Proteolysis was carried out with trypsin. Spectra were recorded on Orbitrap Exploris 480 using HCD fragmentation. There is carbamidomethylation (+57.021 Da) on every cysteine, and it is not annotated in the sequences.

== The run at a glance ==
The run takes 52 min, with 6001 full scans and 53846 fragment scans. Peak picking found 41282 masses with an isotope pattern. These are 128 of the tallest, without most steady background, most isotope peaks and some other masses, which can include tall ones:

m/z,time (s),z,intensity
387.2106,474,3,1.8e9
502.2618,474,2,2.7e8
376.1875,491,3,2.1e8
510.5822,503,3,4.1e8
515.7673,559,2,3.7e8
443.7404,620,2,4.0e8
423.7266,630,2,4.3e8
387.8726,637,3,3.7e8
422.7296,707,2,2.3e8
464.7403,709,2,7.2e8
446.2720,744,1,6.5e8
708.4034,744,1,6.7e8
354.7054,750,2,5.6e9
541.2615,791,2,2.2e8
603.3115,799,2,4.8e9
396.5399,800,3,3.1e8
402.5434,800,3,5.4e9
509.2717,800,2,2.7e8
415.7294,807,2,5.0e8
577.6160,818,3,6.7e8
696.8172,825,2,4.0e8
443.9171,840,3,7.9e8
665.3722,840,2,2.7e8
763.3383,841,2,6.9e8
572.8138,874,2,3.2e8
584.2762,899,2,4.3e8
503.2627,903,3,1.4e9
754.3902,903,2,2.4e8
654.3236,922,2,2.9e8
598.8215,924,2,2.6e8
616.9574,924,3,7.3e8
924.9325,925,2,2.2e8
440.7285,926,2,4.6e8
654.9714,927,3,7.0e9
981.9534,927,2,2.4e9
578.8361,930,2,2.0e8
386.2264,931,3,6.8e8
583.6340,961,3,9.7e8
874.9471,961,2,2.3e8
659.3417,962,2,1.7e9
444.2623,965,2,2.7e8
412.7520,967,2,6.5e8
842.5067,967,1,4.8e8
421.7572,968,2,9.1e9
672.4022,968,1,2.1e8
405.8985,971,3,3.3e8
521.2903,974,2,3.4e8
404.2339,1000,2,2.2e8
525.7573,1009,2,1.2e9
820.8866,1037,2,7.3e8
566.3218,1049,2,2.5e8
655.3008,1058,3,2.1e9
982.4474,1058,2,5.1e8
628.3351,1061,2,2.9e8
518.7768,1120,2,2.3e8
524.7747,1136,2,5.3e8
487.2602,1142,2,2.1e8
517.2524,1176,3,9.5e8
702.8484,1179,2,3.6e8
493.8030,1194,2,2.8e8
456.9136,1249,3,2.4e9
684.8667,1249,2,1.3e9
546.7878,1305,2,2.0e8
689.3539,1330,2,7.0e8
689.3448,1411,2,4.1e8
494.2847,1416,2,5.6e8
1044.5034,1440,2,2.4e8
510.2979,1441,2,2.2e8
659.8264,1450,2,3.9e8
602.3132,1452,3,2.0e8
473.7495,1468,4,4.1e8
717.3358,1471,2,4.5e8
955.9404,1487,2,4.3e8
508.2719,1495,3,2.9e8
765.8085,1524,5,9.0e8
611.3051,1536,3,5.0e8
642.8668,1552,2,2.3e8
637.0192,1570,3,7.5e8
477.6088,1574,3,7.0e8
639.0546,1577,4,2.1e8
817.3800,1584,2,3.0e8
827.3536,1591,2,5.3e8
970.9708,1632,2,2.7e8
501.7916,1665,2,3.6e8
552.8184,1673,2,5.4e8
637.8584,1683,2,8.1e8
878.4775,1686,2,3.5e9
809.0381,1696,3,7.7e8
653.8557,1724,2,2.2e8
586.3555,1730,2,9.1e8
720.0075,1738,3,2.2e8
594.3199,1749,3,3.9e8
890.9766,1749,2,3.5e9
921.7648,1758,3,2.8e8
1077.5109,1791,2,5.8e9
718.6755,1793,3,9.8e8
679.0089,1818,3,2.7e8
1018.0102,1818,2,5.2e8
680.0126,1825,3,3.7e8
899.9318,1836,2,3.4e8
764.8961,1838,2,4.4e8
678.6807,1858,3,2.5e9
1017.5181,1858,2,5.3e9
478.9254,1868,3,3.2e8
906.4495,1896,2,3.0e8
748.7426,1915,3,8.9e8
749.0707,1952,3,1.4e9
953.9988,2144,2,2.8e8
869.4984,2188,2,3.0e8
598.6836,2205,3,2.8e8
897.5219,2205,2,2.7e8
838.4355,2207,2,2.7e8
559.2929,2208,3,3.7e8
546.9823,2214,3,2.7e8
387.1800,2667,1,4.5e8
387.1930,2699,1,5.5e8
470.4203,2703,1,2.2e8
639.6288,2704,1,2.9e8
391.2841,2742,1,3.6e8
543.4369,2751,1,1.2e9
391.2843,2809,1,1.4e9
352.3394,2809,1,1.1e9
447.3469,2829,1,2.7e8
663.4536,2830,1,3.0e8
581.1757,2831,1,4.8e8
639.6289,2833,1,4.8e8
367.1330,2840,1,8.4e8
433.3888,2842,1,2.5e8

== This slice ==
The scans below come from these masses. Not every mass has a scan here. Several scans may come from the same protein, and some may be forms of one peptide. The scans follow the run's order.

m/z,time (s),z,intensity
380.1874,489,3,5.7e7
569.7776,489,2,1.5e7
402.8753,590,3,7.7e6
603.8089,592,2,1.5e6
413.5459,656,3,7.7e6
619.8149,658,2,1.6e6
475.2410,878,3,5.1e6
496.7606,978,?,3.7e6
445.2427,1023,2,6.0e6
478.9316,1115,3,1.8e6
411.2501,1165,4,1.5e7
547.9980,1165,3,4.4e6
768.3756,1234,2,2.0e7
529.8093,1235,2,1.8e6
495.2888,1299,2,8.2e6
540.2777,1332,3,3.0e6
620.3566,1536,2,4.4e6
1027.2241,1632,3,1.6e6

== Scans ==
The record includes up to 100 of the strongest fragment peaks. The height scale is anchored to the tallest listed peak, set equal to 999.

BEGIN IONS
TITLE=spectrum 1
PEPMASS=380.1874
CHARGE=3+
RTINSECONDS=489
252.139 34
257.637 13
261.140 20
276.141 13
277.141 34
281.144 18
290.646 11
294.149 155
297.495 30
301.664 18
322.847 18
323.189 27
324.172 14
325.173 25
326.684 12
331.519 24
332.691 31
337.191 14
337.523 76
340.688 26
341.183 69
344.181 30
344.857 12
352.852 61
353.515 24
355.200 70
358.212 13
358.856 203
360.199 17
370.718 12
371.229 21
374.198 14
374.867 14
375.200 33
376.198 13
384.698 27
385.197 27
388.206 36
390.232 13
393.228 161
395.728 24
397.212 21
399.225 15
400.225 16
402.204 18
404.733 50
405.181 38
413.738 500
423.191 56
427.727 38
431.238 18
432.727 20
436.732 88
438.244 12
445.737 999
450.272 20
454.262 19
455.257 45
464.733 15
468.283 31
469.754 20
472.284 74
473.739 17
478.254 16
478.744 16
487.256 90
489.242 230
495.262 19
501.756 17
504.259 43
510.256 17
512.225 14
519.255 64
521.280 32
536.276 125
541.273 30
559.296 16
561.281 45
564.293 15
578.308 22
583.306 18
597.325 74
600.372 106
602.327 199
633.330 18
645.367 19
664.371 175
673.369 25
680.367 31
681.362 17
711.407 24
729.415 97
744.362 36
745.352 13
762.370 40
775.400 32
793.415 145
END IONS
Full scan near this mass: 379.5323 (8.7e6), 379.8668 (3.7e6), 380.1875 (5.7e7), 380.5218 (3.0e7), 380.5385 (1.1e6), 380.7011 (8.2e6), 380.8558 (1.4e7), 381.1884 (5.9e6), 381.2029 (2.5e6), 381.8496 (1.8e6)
Match: TM[+15.9949]PEKLEM[+15.9949]K
Est. probability: 99%
Could also be: none
Peak labels:
y7(2+): 445.737
y7-CH4SO(2+): 413.738
precursor-CH4SO(3+): 358.856
y5: 664.371
y2: 294.149
y6: 793.415
y4: 536.276
y5-CH4SO: 600.372
y6-CH4SO: 729.415
y8-CH4SO(2+): 487.256
y7-H2O(2+): 436.732
internal PEKLE: 597.325
internal PEK: 355.200
y8(2+): 519.255
y3: 423.191
y3-H2O: 405.181
internal PEKLEM[+15.9949]: 744.362
y6-H2O(2+): 388.206
y6-H2O: 775.400
internal PEKL: 468.283
y5(2+): 332.691
y7(3+): 297.495
y6(2+): 397.212
internal EKL: 371.229

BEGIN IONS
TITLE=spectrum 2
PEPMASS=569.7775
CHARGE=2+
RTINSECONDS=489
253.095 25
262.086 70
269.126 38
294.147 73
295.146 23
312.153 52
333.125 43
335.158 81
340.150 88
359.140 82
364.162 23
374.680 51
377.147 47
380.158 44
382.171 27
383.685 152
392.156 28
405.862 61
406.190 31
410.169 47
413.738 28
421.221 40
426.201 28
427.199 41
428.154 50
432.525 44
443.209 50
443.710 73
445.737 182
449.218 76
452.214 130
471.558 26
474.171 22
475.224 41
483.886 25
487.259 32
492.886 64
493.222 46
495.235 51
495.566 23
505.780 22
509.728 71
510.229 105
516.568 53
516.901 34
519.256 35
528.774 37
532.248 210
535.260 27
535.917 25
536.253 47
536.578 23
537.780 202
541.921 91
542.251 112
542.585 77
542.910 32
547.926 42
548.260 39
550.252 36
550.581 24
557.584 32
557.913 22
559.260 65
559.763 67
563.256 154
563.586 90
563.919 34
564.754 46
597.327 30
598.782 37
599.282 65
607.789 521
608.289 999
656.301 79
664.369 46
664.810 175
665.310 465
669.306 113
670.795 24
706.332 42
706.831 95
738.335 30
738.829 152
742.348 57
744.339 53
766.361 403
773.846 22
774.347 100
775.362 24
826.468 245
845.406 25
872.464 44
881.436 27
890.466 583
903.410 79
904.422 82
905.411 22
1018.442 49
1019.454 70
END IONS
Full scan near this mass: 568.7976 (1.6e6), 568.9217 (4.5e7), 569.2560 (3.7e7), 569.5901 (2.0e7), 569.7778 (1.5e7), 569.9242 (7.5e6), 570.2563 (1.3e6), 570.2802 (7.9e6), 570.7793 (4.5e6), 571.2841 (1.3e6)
The same neutral mass as scan 1, at another charge and at about the same time. The peaks in common include scan 1's y2, y5, y7(2+) and y8(2+).
Match: TM[+15.9949]PEKLEM[+15.9949]K
Est. probability: 90%
Could also be: none
Peak labels:
y7: 890.466
y7-CH4SO: 826.468
precursor-CH4SO(2+): 537.780
y7(2+): 445.737
y2: 294.147
y5: 664.369
y7-H2O: 872.464
y8(2+): 519.256
y7-CH4SO(2+): 413.738
b7: 845.406
Probably co-isolated: GTAM[+15.9949]NPVDHPHGGGEGR/3 at m/z 568.92, with b4 377.147, y5 475.224, y6 532.248, y7 669.306, y8 766.361, y10 1018.442

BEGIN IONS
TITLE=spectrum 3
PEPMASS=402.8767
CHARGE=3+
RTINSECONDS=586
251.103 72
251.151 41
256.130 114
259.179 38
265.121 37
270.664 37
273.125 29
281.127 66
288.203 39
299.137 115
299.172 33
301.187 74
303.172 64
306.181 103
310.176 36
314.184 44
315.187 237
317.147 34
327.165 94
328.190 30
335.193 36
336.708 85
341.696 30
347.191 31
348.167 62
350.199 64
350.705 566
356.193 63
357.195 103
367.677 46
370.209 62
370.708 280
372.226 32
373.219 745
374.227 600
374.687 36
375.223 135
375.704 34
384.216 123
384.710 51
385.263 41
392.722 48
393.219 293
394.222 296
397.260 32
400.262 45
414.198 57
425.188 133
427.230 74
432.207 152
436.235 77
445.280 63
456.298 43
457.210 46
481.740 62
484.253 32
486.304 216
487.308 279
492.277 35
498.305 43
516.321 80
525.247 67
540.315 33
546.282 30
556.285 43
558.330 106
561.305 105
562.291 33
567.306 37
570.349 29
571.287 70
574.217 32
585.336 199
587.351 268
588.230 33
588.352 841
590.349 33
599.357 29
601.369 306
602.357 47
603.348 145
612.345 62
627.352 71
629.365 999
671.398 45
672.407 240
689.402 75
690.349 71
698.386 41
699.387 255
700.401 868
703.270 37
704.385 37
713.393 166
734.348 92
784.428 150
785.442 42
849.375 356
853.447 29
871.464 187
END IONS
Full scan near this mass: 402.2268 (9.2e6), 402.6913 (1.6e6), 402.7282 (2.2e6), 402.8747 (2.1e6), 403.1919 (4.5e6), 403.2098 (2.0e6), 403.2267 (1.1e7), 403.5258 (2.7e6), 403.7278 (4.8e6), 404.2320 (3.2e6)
Match: ATYSATNTHLK
Est. probability: 90%
Could also be: none
Peak labels:
y8: 871.464
y6: 713.393
y7: 784.428
y6(2+): 357.195
y8(2+): 436.235
y8-H2O(2+): 427.230
y5: 612.345
y7(2+): 392.722
y4: 498.305
y3: 397.260
y8-H2O: 853.447
Probably co-isolated: SASIDYSHAEK/3 at m/z 403.19, with y3 347.191, y4 484.253, y5 571.287, y6 734.348, y7 849.375

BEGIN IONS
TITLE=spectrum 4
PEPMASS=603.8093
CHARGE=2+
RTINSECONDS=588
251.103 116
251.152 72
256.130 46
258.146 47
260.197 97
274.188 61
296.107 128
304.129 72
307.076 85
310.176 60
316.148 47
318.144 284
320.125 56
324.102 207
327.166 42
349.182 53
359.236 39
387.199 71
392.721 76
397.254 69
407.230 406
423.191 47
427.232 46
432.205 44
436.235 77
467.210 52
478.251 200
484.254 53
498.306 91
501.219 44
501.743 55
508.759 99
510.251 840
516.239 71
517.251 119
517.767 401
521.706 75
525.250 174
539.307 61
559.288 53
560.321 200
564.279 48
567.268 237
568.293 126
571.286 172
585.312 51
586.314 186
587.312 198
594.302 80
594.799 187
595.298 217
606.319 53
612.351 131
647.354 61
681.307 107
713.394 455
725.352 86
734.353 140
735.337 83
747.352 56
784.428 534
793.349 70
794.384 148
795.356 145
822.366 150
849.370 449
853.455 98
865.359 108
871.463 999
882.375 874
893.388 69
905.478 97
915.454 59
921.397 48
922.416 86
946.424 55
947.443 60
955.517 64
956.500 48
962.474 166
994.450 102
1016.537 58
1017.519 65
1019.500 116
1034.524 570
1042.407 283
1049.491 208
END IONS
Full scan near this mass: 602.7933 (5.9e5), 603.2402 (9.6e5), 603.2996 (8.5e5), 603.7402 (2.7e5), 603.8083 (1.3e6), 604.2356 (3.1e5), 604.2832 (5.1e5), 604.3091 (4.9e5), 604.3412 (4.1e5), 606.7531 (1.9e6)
Same neutral mass as scan 3, in a different charge state and at about the same time. The peaks in common include that scan's y3, y4, y5, y6, y7, y7(2+), y8 and y8(2+).
Match: ATYSATNTHLK
Est. probability: 99%
Could also be: none
Peak labels:
y8: 871.463
y9: 1034.524
y7: 784.428
y6: 713.394
y9(2+): 517.767
b3-H2O: 318.144
precursor-NH3(2+): 595.298
precursor-H2O(2+): 594.799
y5: 612.351
y10(2+): 568.293
y9-H2O(2+): 508.759
y8-H2O: 853.455
y2: 260.197
y4: 498.306
y8(2+): 436.235
y7(2+): 392.721
b8-NH3: 793.349
y3: 397.254
y10-H2O(2+): 559.288
b4: 423.191
y8-H2O(2+): 427.232
Probably co-isolated: YCSNNCPYK/2 at m/z 603.24, with y2 310.176, b2 324.102, y3 407.230, y5 681.307, y7 882.375, y8 1042.407

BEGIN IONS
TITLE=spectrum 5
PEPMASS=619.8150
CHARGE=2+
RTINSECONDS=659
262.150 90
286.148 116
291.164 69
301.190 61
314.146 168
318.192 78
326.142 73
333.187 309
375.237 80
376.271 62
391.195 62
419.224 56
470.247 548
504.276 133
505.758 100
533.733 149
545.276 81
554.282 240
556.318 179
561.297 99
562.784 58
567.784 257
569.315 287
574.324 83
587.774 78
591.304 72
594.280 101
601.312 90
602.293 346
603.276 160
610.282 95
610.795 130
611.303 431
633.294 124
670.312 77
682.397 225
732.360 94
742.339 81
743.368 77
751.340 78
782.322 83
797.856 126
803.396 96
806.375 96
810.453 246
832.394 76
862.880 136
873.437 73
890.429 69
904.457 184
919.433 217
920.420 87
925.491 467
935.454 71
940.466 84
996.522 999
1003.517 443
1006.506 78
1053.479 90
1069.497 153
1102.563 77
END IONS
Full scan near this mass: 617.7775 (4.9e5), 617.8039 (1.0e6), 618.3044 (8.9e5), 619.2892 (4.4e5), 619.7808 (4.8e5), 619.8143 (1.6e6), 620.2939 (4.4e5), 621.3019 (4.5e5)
Match: NQADQLVHGTR
Est. probability: 99%
Could also be: none
Peak labels:
y9: 996.522
y4: 470.247
y8: 925.491
precursor-NH3(2+): 611.303
y3: 333.187
y5: 569.315
y7: 810.453
y10-NH3(2+): 554.282
y6: 682.397
b3: 314.146
a3: 286.148
b6: 670.312
y10(2+): 562.784

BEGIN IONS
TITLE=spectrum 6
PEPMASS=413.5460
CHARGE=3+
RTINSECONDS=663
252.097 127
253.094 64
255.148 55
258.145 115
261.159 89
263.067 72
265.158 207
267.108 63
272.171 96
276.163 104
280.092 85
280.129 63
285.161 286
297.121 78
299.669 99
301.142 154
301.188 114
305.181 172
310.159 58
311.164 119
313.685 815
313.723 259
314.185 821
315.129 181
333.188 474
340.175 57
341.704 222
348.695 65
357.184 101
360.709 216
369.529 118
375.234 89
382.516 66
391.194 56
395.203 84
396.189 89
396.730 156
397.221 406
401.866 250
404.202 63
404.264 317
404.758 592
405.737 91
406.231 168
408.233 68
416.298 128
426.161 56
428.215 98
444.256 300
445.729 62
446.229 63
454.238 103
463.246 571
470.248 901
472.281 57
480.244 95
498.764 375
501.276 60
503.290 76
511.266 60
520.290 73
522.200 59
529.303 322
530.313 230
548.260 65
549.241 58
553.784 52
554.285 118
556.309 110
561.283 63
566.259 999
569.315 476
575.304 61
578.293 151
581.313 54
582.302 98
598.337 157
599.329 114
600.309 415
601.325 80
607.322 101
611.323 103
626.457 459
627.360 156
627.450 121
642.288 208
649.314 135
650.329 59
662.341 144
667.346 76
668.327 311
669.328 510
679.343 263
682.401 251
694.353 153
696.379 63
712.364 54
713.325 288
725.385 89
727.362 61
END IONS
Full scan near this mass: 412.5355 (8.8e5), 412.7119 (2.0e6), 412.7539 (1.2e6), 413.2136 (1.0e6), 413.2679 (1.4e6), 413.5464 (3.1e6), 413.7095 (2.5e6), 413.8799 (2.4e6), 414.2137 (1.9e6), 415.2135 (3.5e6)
Same neutral mass as scan 5, at another charge and at about the same time. The peaks in common include scan 5's y3, y4, y5 and y6.
Match: NQADQLVHGTR
Est. probability: 99%
Could also be: none
Peak labels:
y4: 470.248
y8(2+): 463.246
y5: 569.315
y3: 333.188
y7-NH3(2+): 397.221
y9(2+): 498.764
y5(2+): 285.161
y6: 682.401
y6(2+): 341.704
internal QAD: 315.129
y7-H2O(2+): 396.730
y10-NH3(2+): 554.285
y8-H2O(2+): 454.238
internal ADQL: 428.215
y7(2+): 405.737
internal VHGT: 395.203
b3-NH3: 297.121
y10-H2O(2+): 553.784

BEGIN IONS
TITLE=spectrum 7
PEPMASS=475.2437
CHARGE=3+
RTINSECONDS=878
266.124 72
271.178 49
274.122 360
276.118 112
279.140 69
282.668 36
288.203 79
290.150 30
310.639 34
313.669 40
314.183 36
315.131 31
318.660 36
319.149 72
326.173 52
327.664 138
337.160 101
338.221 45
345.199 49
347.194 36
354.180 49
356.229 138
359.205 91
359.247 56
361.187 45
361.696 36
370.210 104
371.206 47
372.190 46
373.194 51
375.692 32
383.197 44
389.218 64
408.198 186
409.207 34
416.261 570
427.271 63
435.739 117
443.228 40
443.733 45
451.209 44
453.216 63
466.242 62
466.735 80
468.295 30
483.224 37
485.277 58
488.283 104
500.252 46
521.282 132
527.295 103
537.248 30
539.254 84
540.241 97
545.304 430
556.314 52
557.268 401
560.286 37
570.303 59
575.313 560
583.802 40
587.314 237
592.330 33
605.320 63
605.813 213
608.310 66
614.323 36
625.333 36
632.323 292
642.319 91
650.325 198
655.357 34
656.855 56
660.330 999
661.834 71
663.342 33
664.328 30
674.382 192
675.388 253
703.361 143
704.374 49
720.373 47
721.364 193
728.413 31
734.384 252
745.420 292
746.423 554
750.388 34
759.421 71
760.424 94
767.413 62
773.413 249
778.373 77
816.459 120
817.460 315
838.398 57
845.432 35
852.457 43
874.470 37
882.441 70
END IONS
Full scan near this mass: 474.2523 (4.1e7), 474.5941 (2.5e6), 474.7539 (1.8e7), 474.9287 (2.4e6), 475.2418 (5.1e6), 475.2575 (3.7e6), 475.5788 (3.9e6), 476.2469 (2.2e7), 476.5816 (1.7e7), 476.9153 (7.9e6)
Match: GAHAAIEAAGGKIEE
Est. probability: 99%
Could also be: none
Peak labels:
y6: 632.323
b7: 650.325
b8: 721.364
b5: 408.198
y7: 703.361
b6: 521.282
b4: 337.160
b3: 266.124
b4-H2O: 319.149
y10-NH3(2+): 500.252
b8(2+): 361.187
Probably co-isolated: MAAVSVVDR/2 at m/z 474.25, with b3 274.122, y4 488.283, y5 575.313, y6 674.382, y7 745.420, y8 816.459

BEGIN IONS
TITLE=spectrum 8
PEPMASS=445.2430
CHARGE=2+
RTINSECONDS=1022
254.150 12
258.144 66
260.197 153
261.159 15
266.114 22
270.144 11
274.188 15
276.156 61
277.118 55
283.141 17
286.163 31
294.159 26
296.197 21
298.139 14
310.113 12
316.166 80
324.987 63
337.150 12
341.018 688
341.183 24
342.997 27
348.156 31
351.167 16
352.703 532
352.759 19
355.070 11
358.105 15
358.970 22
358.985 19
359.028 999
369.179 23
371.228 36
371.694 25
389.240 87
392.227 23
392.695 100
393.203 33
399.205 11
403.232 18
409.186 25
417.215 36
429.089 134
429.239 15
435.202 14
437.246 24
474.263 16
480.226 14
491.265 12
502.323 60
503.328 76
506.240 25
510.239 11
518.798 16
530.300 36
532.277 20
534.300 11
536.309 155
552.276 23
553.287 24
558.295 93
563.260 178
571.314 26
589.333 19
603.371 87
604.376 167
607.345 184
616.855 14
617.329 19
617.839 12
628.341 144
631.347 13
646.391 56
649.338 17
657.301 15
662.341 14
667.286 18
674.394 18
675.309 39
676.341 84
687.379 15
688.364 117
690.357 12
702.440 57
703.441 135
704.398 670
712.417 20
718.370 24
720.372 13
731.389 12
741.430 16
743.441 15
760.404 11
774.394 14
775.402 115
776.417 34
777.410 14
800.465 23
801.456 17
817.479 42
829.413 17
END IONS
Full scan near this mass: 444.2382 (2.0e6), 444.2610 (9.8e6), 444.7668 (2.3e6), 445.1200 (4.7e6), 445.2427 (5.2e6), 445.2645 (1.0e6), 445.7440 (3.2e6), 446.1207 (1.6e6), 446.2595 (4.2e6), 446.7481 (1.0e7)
Match: ANPAFEIK
Est. probability: 99%
Could also be: none
Peak labels:
y6: 704.398
y6(2+): 352.703
y5: 607.345
y4: 536.309
y2: 260.197
internal PAFEI: 558.295
y3: 389.240
internal PAF: 316.166
y3-H2O: 371.228
internal AFE: 348.156
b3-NH3: 266.114
y5-H2O: 589.333
b3: 283.141
b4-NH3: 337.150

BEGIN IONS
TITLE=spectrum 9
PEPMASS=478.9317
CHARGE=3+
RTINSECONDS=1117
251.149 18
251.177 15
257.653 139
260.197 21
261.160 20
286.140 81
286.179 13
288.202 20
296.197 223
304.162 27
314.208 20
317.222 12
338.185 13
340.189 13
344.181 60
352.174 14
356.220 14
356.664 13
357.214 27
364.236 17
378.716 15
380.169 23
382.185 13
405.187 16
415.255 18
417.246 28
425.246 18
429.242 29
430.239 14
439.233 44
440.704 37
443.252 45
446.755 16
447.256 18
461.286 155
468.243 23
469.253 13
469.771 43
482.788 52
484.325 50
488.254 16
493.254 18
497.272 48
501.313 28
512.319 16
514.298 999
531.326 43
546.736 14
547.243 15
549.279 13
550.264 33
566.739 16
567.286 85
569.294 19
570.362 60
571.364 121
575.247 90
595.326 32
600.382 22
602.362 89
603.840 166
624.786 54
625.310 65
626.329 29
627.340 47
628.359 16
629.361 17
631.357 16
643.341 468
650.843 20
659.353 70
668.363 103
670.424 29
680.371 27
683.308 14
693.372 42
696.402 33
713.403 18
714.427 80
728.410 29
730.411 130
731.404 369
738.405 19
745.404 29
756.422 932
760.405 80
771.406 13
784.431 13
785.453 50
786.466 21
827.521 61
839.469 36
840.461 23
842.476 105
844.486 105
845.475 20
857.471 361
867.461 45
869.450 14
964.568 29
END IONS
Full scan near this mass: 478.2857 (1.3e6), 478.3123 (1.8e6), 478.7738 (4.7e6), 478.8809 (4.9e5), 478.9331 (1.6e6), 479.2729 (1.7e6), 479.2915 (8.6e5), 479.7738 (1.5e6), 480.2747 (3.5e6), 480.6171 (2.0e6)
Match: VEGGQHLNVNVLR
Est. probability: 90%
Could also be: none
Peak labels:
y11(2+): 603.840
y12(2+): 668.363
b3: 286.140
y6: 714.427
y12-H2O(2+): 659.353
y7: 827.521
y8(2+): 482.788
y11-NH3(2+): 595.326
y8: 964.568
y4: 501.313
y5: 600.382
y2: 288.202
b7-H2O(2+): 352.174
Probably co-isolated: VTLEPLER/2 at m/z 478.77, with y2 304.162, b3 314.208, y3 417.246, b4 443.252, y4 514.298, y5 643.341, y6 756.422, y7 857.471

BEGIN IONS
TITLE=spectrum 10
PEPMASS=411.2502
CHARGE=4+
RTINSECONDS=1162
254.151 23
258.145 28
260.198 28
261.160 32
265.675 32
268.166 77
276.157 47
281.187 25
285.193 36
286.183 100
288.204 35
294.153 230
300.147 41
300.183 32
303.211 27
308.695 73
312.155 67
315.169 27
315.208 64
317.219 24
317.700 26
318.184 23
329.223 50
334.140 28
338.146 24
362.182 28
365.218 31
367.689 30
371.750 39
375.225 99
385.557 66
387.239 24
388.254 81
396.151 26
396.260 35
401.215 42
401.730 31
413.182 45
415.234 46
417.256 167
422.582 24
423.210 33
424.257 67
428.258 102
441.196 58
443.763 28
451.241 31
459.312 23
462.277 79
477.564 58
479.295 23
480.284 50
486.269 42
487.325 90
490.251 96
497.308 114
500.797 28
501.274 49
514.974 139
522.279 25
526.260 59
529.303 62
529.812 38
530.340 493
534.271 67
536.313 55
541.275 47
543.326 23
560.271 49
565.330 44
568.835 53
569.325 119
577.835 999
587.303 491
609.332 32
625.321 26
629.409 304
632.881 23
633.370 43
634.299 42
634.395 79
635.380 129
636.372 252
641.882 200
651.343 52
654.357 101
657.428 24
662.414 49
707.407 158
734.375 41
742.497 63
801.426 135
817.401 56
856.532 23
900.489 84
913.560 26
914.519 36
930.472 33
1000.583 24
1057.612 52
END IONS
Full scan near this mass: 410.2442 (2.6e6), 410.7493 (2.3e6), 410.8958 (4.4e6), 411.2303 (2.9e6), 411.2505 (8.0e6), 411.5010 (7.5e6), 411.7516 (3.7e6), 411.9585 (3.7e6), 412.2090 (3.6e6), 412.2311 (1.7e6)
Match: VFIKPGSGNIVINKR
Est. probability: 99%
Could also be: none
Peak labels:
y11(2+): 577.835
y4: 530.340
y5: 629.409
y12(2+): 641.882
y3: 417.256
y14(3+): 514.974
y11-NH3(2+): 569.325
y12(3+): 428.258
y7(3+): 286.183
b9: 900.489
y11(3+): 385.557
y5(2+): 315.208
y6: 742.497
y10(2+): 529.303
internal PGSGNI: 526.260
y11-H2O(2+): 568.835
y10: 1057.612
y12-NH3(2+): 633.370
y6(2+): 371.750
internal IKPG: 396.260
y4(2+): 265.675
internal FI: 261.160
b7(2+): 365.218
y9(2+): 500.797
y2: 303.211
y8: 913.560
y9: 1000.583
y7: 856.532
y12-H2O(2+): 632.881
Probably co-isolated: TKPGLFPDVEK/3 at m/z 410.90, with y2 276.157, y3 375.225, y4 490.251, b5 497.308, y5 587.303, y6 734.375

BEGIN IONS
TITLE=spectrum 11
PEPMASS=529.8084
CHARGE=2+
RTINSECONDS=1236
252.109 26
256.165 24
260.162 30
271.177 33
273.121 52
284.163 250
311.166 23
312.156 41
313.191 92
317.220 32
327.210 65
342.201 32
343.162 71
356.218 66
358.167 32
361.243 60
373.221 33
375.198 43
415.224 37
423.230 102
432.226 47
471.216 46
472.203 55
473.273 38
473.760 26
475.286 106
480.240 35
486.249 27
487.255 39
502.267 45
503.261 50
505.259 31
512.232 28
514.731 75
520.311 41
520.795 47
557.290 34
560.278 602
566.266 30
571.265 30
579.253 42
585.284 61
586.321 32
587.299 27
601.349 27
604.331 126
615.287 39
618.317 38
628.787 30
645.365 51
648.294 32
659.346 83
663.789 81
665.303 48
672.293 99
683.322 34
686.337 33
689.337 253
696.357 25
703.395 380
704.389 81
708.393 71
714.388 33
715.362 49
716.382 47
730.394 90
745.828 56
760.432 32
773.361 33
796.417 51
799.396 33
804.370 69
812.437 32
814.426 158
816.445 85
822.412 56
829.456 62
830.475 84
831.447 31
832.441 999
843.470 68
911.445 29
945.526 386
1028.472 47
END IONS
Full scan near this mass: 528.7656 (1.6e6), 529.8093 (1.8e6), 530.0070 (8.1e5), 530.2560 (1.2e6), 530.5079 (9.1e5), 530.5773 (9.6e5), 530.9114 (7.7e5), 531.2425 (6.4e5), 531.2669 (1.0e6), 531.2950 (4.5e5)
Match: ILEVENLTK
Est. probability: 99%
Could also be: none
Peak labels:
y7: 832.441
y8: 945.526
y6: 703.395
y7-H2O: 814.426
y5: 604.331
y4: 475.286
internal VEN: 343.162
b3: 356.218
y3: 361.243
internal EVEN: 472.203
precursor-H2O(2+): 520.795
y8(2+): 473.273
internal LEV: 342.201
y5-H2O: 586.321
y5-NH3: 587.299

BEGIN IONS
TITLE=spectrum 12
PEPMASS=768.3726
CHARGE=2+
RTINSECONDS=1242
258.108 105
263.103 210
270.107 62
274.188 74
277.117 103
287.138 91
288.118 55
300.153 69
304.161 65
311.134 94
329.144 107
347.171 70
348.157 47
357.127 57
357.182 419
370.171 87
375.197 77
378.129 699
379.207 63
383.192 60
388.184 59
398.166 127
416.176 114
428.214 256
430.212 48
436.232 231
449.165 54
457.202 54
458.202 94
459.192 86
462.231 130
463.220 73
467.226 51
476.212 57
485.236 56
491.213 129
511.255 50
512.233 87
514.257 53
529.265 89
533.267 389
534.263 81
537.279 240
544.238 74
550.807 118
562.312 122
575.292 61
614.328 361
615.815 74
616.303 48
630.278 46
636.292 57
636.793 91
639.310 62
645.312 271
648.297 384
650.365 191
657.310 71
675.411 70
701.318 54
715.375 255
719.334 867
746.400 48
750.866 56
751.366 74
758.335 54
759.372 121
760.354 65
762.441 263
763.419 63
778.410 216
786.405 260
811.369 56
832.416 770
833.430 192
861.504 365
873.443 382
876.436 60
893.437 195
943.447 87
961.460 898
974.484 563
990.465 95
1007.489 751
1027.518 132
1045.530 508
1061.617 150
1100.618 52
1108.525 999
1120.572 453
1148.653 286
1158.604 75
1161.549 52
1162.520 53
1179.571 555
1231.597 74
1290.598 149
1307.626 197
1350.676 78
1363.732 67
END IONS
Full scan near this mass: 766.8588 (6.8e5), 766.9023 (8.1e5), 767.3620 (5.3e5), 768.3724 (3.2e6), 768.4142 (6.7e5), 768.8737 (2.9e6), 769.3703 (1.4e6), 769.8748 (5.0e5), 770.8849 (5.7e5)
Match: VEQAFELADASAER
Est. probability: 99%
Could also be: none
Peak labels:
y10: 1108.525
y9: 961.460
y7: 719.334
y8: 832.416
y11: 1179.571
b3: 357.182
y5: 533.267
y6: 648.297
y12-H2O(2+): 645.312
b4: 428.214
y12: 1307.626
y12-NH3: 1290.598
y4: 462.231
precursor-H2O(2+): 759.372
internal EQA: 329.144
internal ADA: 258.108
internal EQA-H2O: 311.134
y2-NH3: 287.138
y9-H2O: 943.447
y3: 375.197
internal QAF: 347.171
internal LAD: 300.153
y2: 304.161
internal SAE-H2O: 270.107
b5: 575.292
internal EQAF: 476.212
internal SAE: 288.118
y7-H2O: 701.318
y11-NH3: 1162.520
b11: 1161.549
internal AFE: 348.157
y6-H2O: 630.278

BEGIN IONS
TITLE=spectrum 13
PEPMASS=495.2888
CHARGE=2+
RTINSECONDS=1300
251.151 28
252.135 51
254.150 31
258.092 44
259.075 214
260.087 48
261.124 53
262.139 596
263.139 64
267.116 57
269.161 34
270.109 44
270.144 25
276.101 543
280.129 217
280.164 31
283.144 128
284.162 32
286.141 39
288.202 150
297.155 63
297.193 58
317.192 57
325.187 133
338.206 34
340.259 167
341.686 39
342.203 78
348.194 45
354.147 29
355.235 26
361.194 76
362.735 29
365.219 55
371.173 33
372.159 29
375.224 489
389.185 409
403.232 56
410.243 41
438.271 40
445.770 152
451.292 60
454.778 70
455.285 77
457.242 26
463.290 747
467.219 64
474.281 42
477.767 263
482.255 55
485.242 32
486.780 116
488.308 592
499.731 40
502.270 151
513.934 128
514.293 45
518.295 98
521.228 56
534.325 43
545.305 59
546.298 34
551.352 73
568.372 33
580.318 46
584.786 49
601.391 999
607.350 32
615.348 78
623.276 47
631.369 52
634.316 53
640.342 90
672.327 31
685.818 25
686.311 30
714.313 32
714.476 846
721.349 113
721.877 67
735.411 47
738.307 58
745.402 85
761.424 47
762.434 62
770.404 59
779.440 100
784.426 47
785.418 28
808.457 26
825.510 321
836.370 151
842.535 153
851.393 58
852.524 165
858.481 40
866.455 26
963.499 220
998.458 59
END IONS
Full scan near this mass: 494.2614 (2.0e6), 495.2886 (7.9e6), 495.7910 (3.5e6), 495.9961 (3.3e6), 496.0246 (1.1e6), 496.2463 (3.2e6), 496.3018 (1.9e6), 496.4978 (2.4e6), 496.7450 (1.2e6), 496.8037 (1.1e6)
Match: M[+15.9949]QIILLDK
Est. probability: 99%
Could also be: none
Peak labels:
y5: 601.391
y6: 714.476
precursor-CH4SO(2+): 463.290
y2: 262.139
y4: 488.308
b2: 276.101
y3: 375.224
b3: 389.185
y7-NH3: 825.510
b2-NH3: 259.075
internal IIL: 340.259
y7: 842.535
b4: 502.270
b3-CH4SO: 325.187
precursor-NH3(2+): 486.780
b5: 615.348
internal LLD: 342.203
internal ILLD: 455.285
a3: 361.194
b5-CH4SO: 551.352
b2-H2O: 258.092
b4-CH4SO: 438.271
b3-H2O: 371.173
b4-NH3: 485.242
b3-NH3: 372.159
internal QII: 355.235

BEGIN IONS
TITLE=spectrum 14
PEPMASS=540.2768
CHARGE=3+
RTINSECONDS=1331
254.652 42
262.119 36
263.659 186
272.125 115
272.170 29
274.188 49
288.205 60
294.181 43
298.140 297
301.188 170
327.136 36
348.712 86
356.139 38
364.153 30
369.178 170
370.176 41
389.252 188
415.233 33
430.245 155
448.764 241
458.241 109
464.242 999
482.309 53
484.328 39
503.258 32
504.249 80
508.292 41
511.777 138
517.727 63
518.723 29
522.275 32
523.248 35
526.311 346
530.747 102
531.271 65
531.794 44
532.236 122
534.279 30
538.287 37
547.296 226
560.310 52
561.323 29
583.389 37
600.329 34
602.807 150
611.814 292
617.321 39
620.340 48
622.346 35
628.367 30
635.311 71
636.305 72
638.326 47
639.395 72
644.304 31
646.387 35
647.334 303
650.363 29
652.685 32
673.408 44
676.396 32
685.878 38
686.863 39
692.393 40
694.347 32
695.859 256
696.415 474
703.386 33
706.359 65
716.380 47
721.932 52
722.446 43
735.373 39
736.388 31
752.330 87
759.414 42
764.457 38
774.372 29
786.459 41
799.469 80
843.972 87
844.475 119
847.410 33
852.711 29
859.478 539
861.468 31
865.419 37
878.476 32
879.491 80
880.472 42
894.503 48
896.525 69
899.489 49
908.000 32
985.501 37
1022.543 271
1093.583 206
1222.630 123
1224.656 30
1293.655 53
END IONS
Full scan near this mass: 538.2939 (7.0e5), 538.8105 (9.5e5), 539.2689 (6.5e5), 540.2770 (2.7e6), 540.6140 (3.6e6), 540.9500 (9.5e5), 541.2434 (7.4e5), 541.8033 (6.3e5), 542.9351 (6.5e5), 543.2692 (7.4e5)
Match: EVPAEAYYGIHTLR
Est. probability: 99%
Could also be: none
Peak labels:
y12(3+): 464.242
y7: 859.478
y6: 696.415
y4: 526.311
y11(2+): 647.334
internal PAE: 298.140
y10(2+): 611.814
y8: 1022.543
y12(2+): 695.859
y9(2+): 547.296
y9: 1093.583
y3: 389.252
y4(2+): 263.659
internal PAEA: 369.178
y7(2+): 430.245
y10-H2O(2+): 602.807
y8(2+): 511.777
y10: 1222.630
internal AEA: 272.125
y6(2+): 348.712
y5: 639.395
y2: 288.205
y11: 1293.655
y11-H2O(2+): 638.326
y4-H2O(2+): 254.652
y12-H2O(2+): 686.863
y9-H2O(2+): 538.287
internal YY: 327.136
y8-NH3(2+): 503.258
y13-H2O(2+): 736.388
internal EAY: 364.153
precursor-H2O(3+): 534.279

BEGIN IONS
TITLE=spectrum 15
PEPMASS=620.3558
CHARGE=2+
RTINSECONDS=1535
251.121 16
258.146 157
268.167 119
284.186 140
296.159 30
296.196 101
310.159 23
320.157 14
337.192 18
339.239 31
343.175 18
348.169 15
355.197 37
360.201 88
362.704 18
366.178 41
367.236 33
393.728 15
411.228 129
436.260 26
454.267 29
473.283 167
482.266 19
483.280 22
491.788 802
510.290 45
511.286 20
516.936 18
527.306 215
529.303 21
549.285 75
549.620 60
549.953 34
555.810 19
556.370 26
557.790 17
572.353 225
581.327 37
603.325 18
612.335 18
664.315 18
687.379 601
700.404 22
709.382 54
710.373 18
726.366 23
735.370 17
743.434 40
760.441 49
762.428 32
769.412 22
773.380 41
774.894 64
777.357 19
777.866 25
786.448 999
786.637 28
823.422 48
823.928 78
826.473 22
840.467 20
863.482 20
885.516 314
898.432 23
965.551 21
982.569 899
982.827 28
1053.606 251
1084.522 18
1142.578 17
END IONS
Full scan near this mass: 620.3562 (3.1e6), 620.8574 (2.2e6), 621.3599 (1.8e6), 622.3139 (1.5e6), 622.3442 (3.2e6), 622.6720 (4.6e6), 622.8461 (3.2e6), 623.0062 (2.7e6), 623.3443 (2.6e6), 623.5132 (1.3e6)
Match: SVAPVVDVLQGR
Est. probability: 99%
Could also be: none
Peak labels:
y7: 786.448
y9: 982.569
y9(2+): 491.788
y6: 687.379
y8: 885.516
y10: 1053.606
y5: 572.353
y10(2+): 527.306
y4: 473.283
b3: 258.146
internal PVVD: 411.228
internal VAP: 268.167
internal PVV: 296.196
y3: 360.201
internal PVVDV: 510.290
b4: 355.197
internal VAPV: 367.236
b5: 454.267
b5-H2O: 436.260
y9-NH3(2+): 483.280
y9-NH3: 965.551
b4-H2O: 337.192
y3-NH3: 343.175
y7(2+): 393.728

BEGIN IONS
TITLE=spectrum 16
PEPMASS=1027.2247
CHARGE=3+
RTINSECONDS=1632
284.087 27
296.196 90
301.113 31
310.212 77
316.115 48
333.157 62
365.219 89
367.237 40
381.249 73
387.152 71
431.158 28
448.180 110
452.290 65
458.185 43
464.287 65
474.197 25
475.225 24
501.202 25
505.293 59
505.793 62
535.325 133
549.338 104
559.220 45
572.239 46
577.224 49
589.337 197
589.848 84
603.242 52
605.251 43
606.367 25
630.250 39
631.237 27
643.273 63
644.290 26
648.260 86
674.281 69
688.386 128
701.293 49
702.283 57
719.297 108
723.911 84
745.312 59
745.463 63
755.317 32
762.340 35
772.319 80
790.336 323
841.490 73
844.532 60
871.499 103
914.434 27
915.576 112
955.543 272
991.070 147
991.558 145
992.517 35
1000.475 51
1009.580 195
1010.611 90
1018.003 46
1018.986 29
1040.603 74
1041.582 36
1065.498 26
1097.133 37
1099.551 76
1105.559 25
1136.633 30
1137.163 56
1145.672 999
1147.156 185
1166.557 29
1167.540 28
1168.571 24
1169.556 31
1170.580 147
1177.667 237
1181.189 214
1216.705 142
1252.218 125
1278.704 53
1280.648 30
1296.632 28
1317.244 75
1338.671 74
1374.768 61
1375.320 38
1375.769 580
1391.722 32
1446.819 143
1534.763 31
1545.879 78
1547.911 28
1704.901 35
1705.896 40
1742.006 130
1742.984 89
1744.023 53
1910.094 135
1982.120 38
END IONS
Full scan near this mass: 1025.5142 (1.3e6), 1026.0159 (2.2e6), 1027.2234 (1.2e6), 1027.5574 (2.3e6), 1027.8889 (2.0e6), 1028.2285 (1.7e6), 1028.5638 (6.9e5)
Match: FGQDEAAAPIVAPAPVVAPTPAPAPVVENKR
Est. probability: 99%
Could also be: none
Peak labels:
y23(2+): 1145.672
y13: 1375.769
b8: 790.336
y19(2+): 955.543
y11: 1177.667
y24(2+): 1181.189
y11(2+): 589.337
y9: 1009.580
y20(2+): 991.070
b12: 1170.580
y9-H2O: 991.558
y14: 1446.819
y25(2+): 1216.705
y19: 1910.094
internal PAPVVA: 535.325
y17: 1742.006
y13(2+): 688.386
y26(2+): 1252.218
b4: 448.180
b7: 719.297
internal PIVAPA: 549.338
y17(2+): 871.499
internal PVV: 296.196
internal PAPV: 365.219
b6: 648.260
y14(2+): 723.911
b8-H2O: 772.319
y15: 1545.879
internal PIV: 310.212
b11: 1099.551
y21(2+): 1040.603
b14: 1338.671
internal APIV: 381.249
y7: 841.490
internal DEAA: 387.152
internal PAPVV: 464.287
b3: 333.157
y9(2+)+i: 505.793
y9(2+): 505.293
b7-NH3: 702.283
y23-NH3(2+): 1137.163
y12: 1278.704
b10: 1000.475
b7-H2O: 701.293
b5: 577.224
internal DEA: 316.115
b5-H2O: 559.220
internal APVV: 367.237
b18+i: 1705.896
b6-H2O: 630.250
y22(2+): 1097.133
a8: 762.340
b18: 1704.901
internal GQD: 301.113
b4-NH3: 431.158
b6-NH3: 631.237

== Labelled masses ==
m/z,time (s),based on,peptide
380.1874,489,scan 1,TM[+15.9949]PEKLEM[+15.9949]K
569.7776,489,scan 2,TM[+15.9949]PEKLEM[+15.9949]K
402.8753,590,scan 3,ATYSATNTHLK
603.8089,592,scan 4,ATYSATNTHLK
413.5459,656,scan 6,NQADQLVHGTR
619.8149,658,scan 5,NQADQLVHGTR
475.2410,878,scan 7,GAHAAIEAAGGKIEE
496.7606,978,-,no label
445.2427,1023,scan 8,ANPAFEIK
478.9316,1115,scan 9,VEGGQHLNVNVLR
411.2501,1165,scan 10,VFIKPGSGNIVINKR
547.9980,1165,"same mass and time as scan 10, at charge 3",VFIKPGSGNIVINKR
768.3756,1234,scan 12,VEQAFELADASAER
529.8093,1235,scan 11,ILEVENLTK
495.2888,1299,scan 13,M[+15.9949]QIILLDK
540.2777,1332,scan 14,EVPAEAYYGIHTLR
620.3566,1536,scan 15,SVAPVVDVLQGR
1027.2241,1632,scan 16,FGQDEAAAPIVAPAPVVAPTPAPAPVVENKR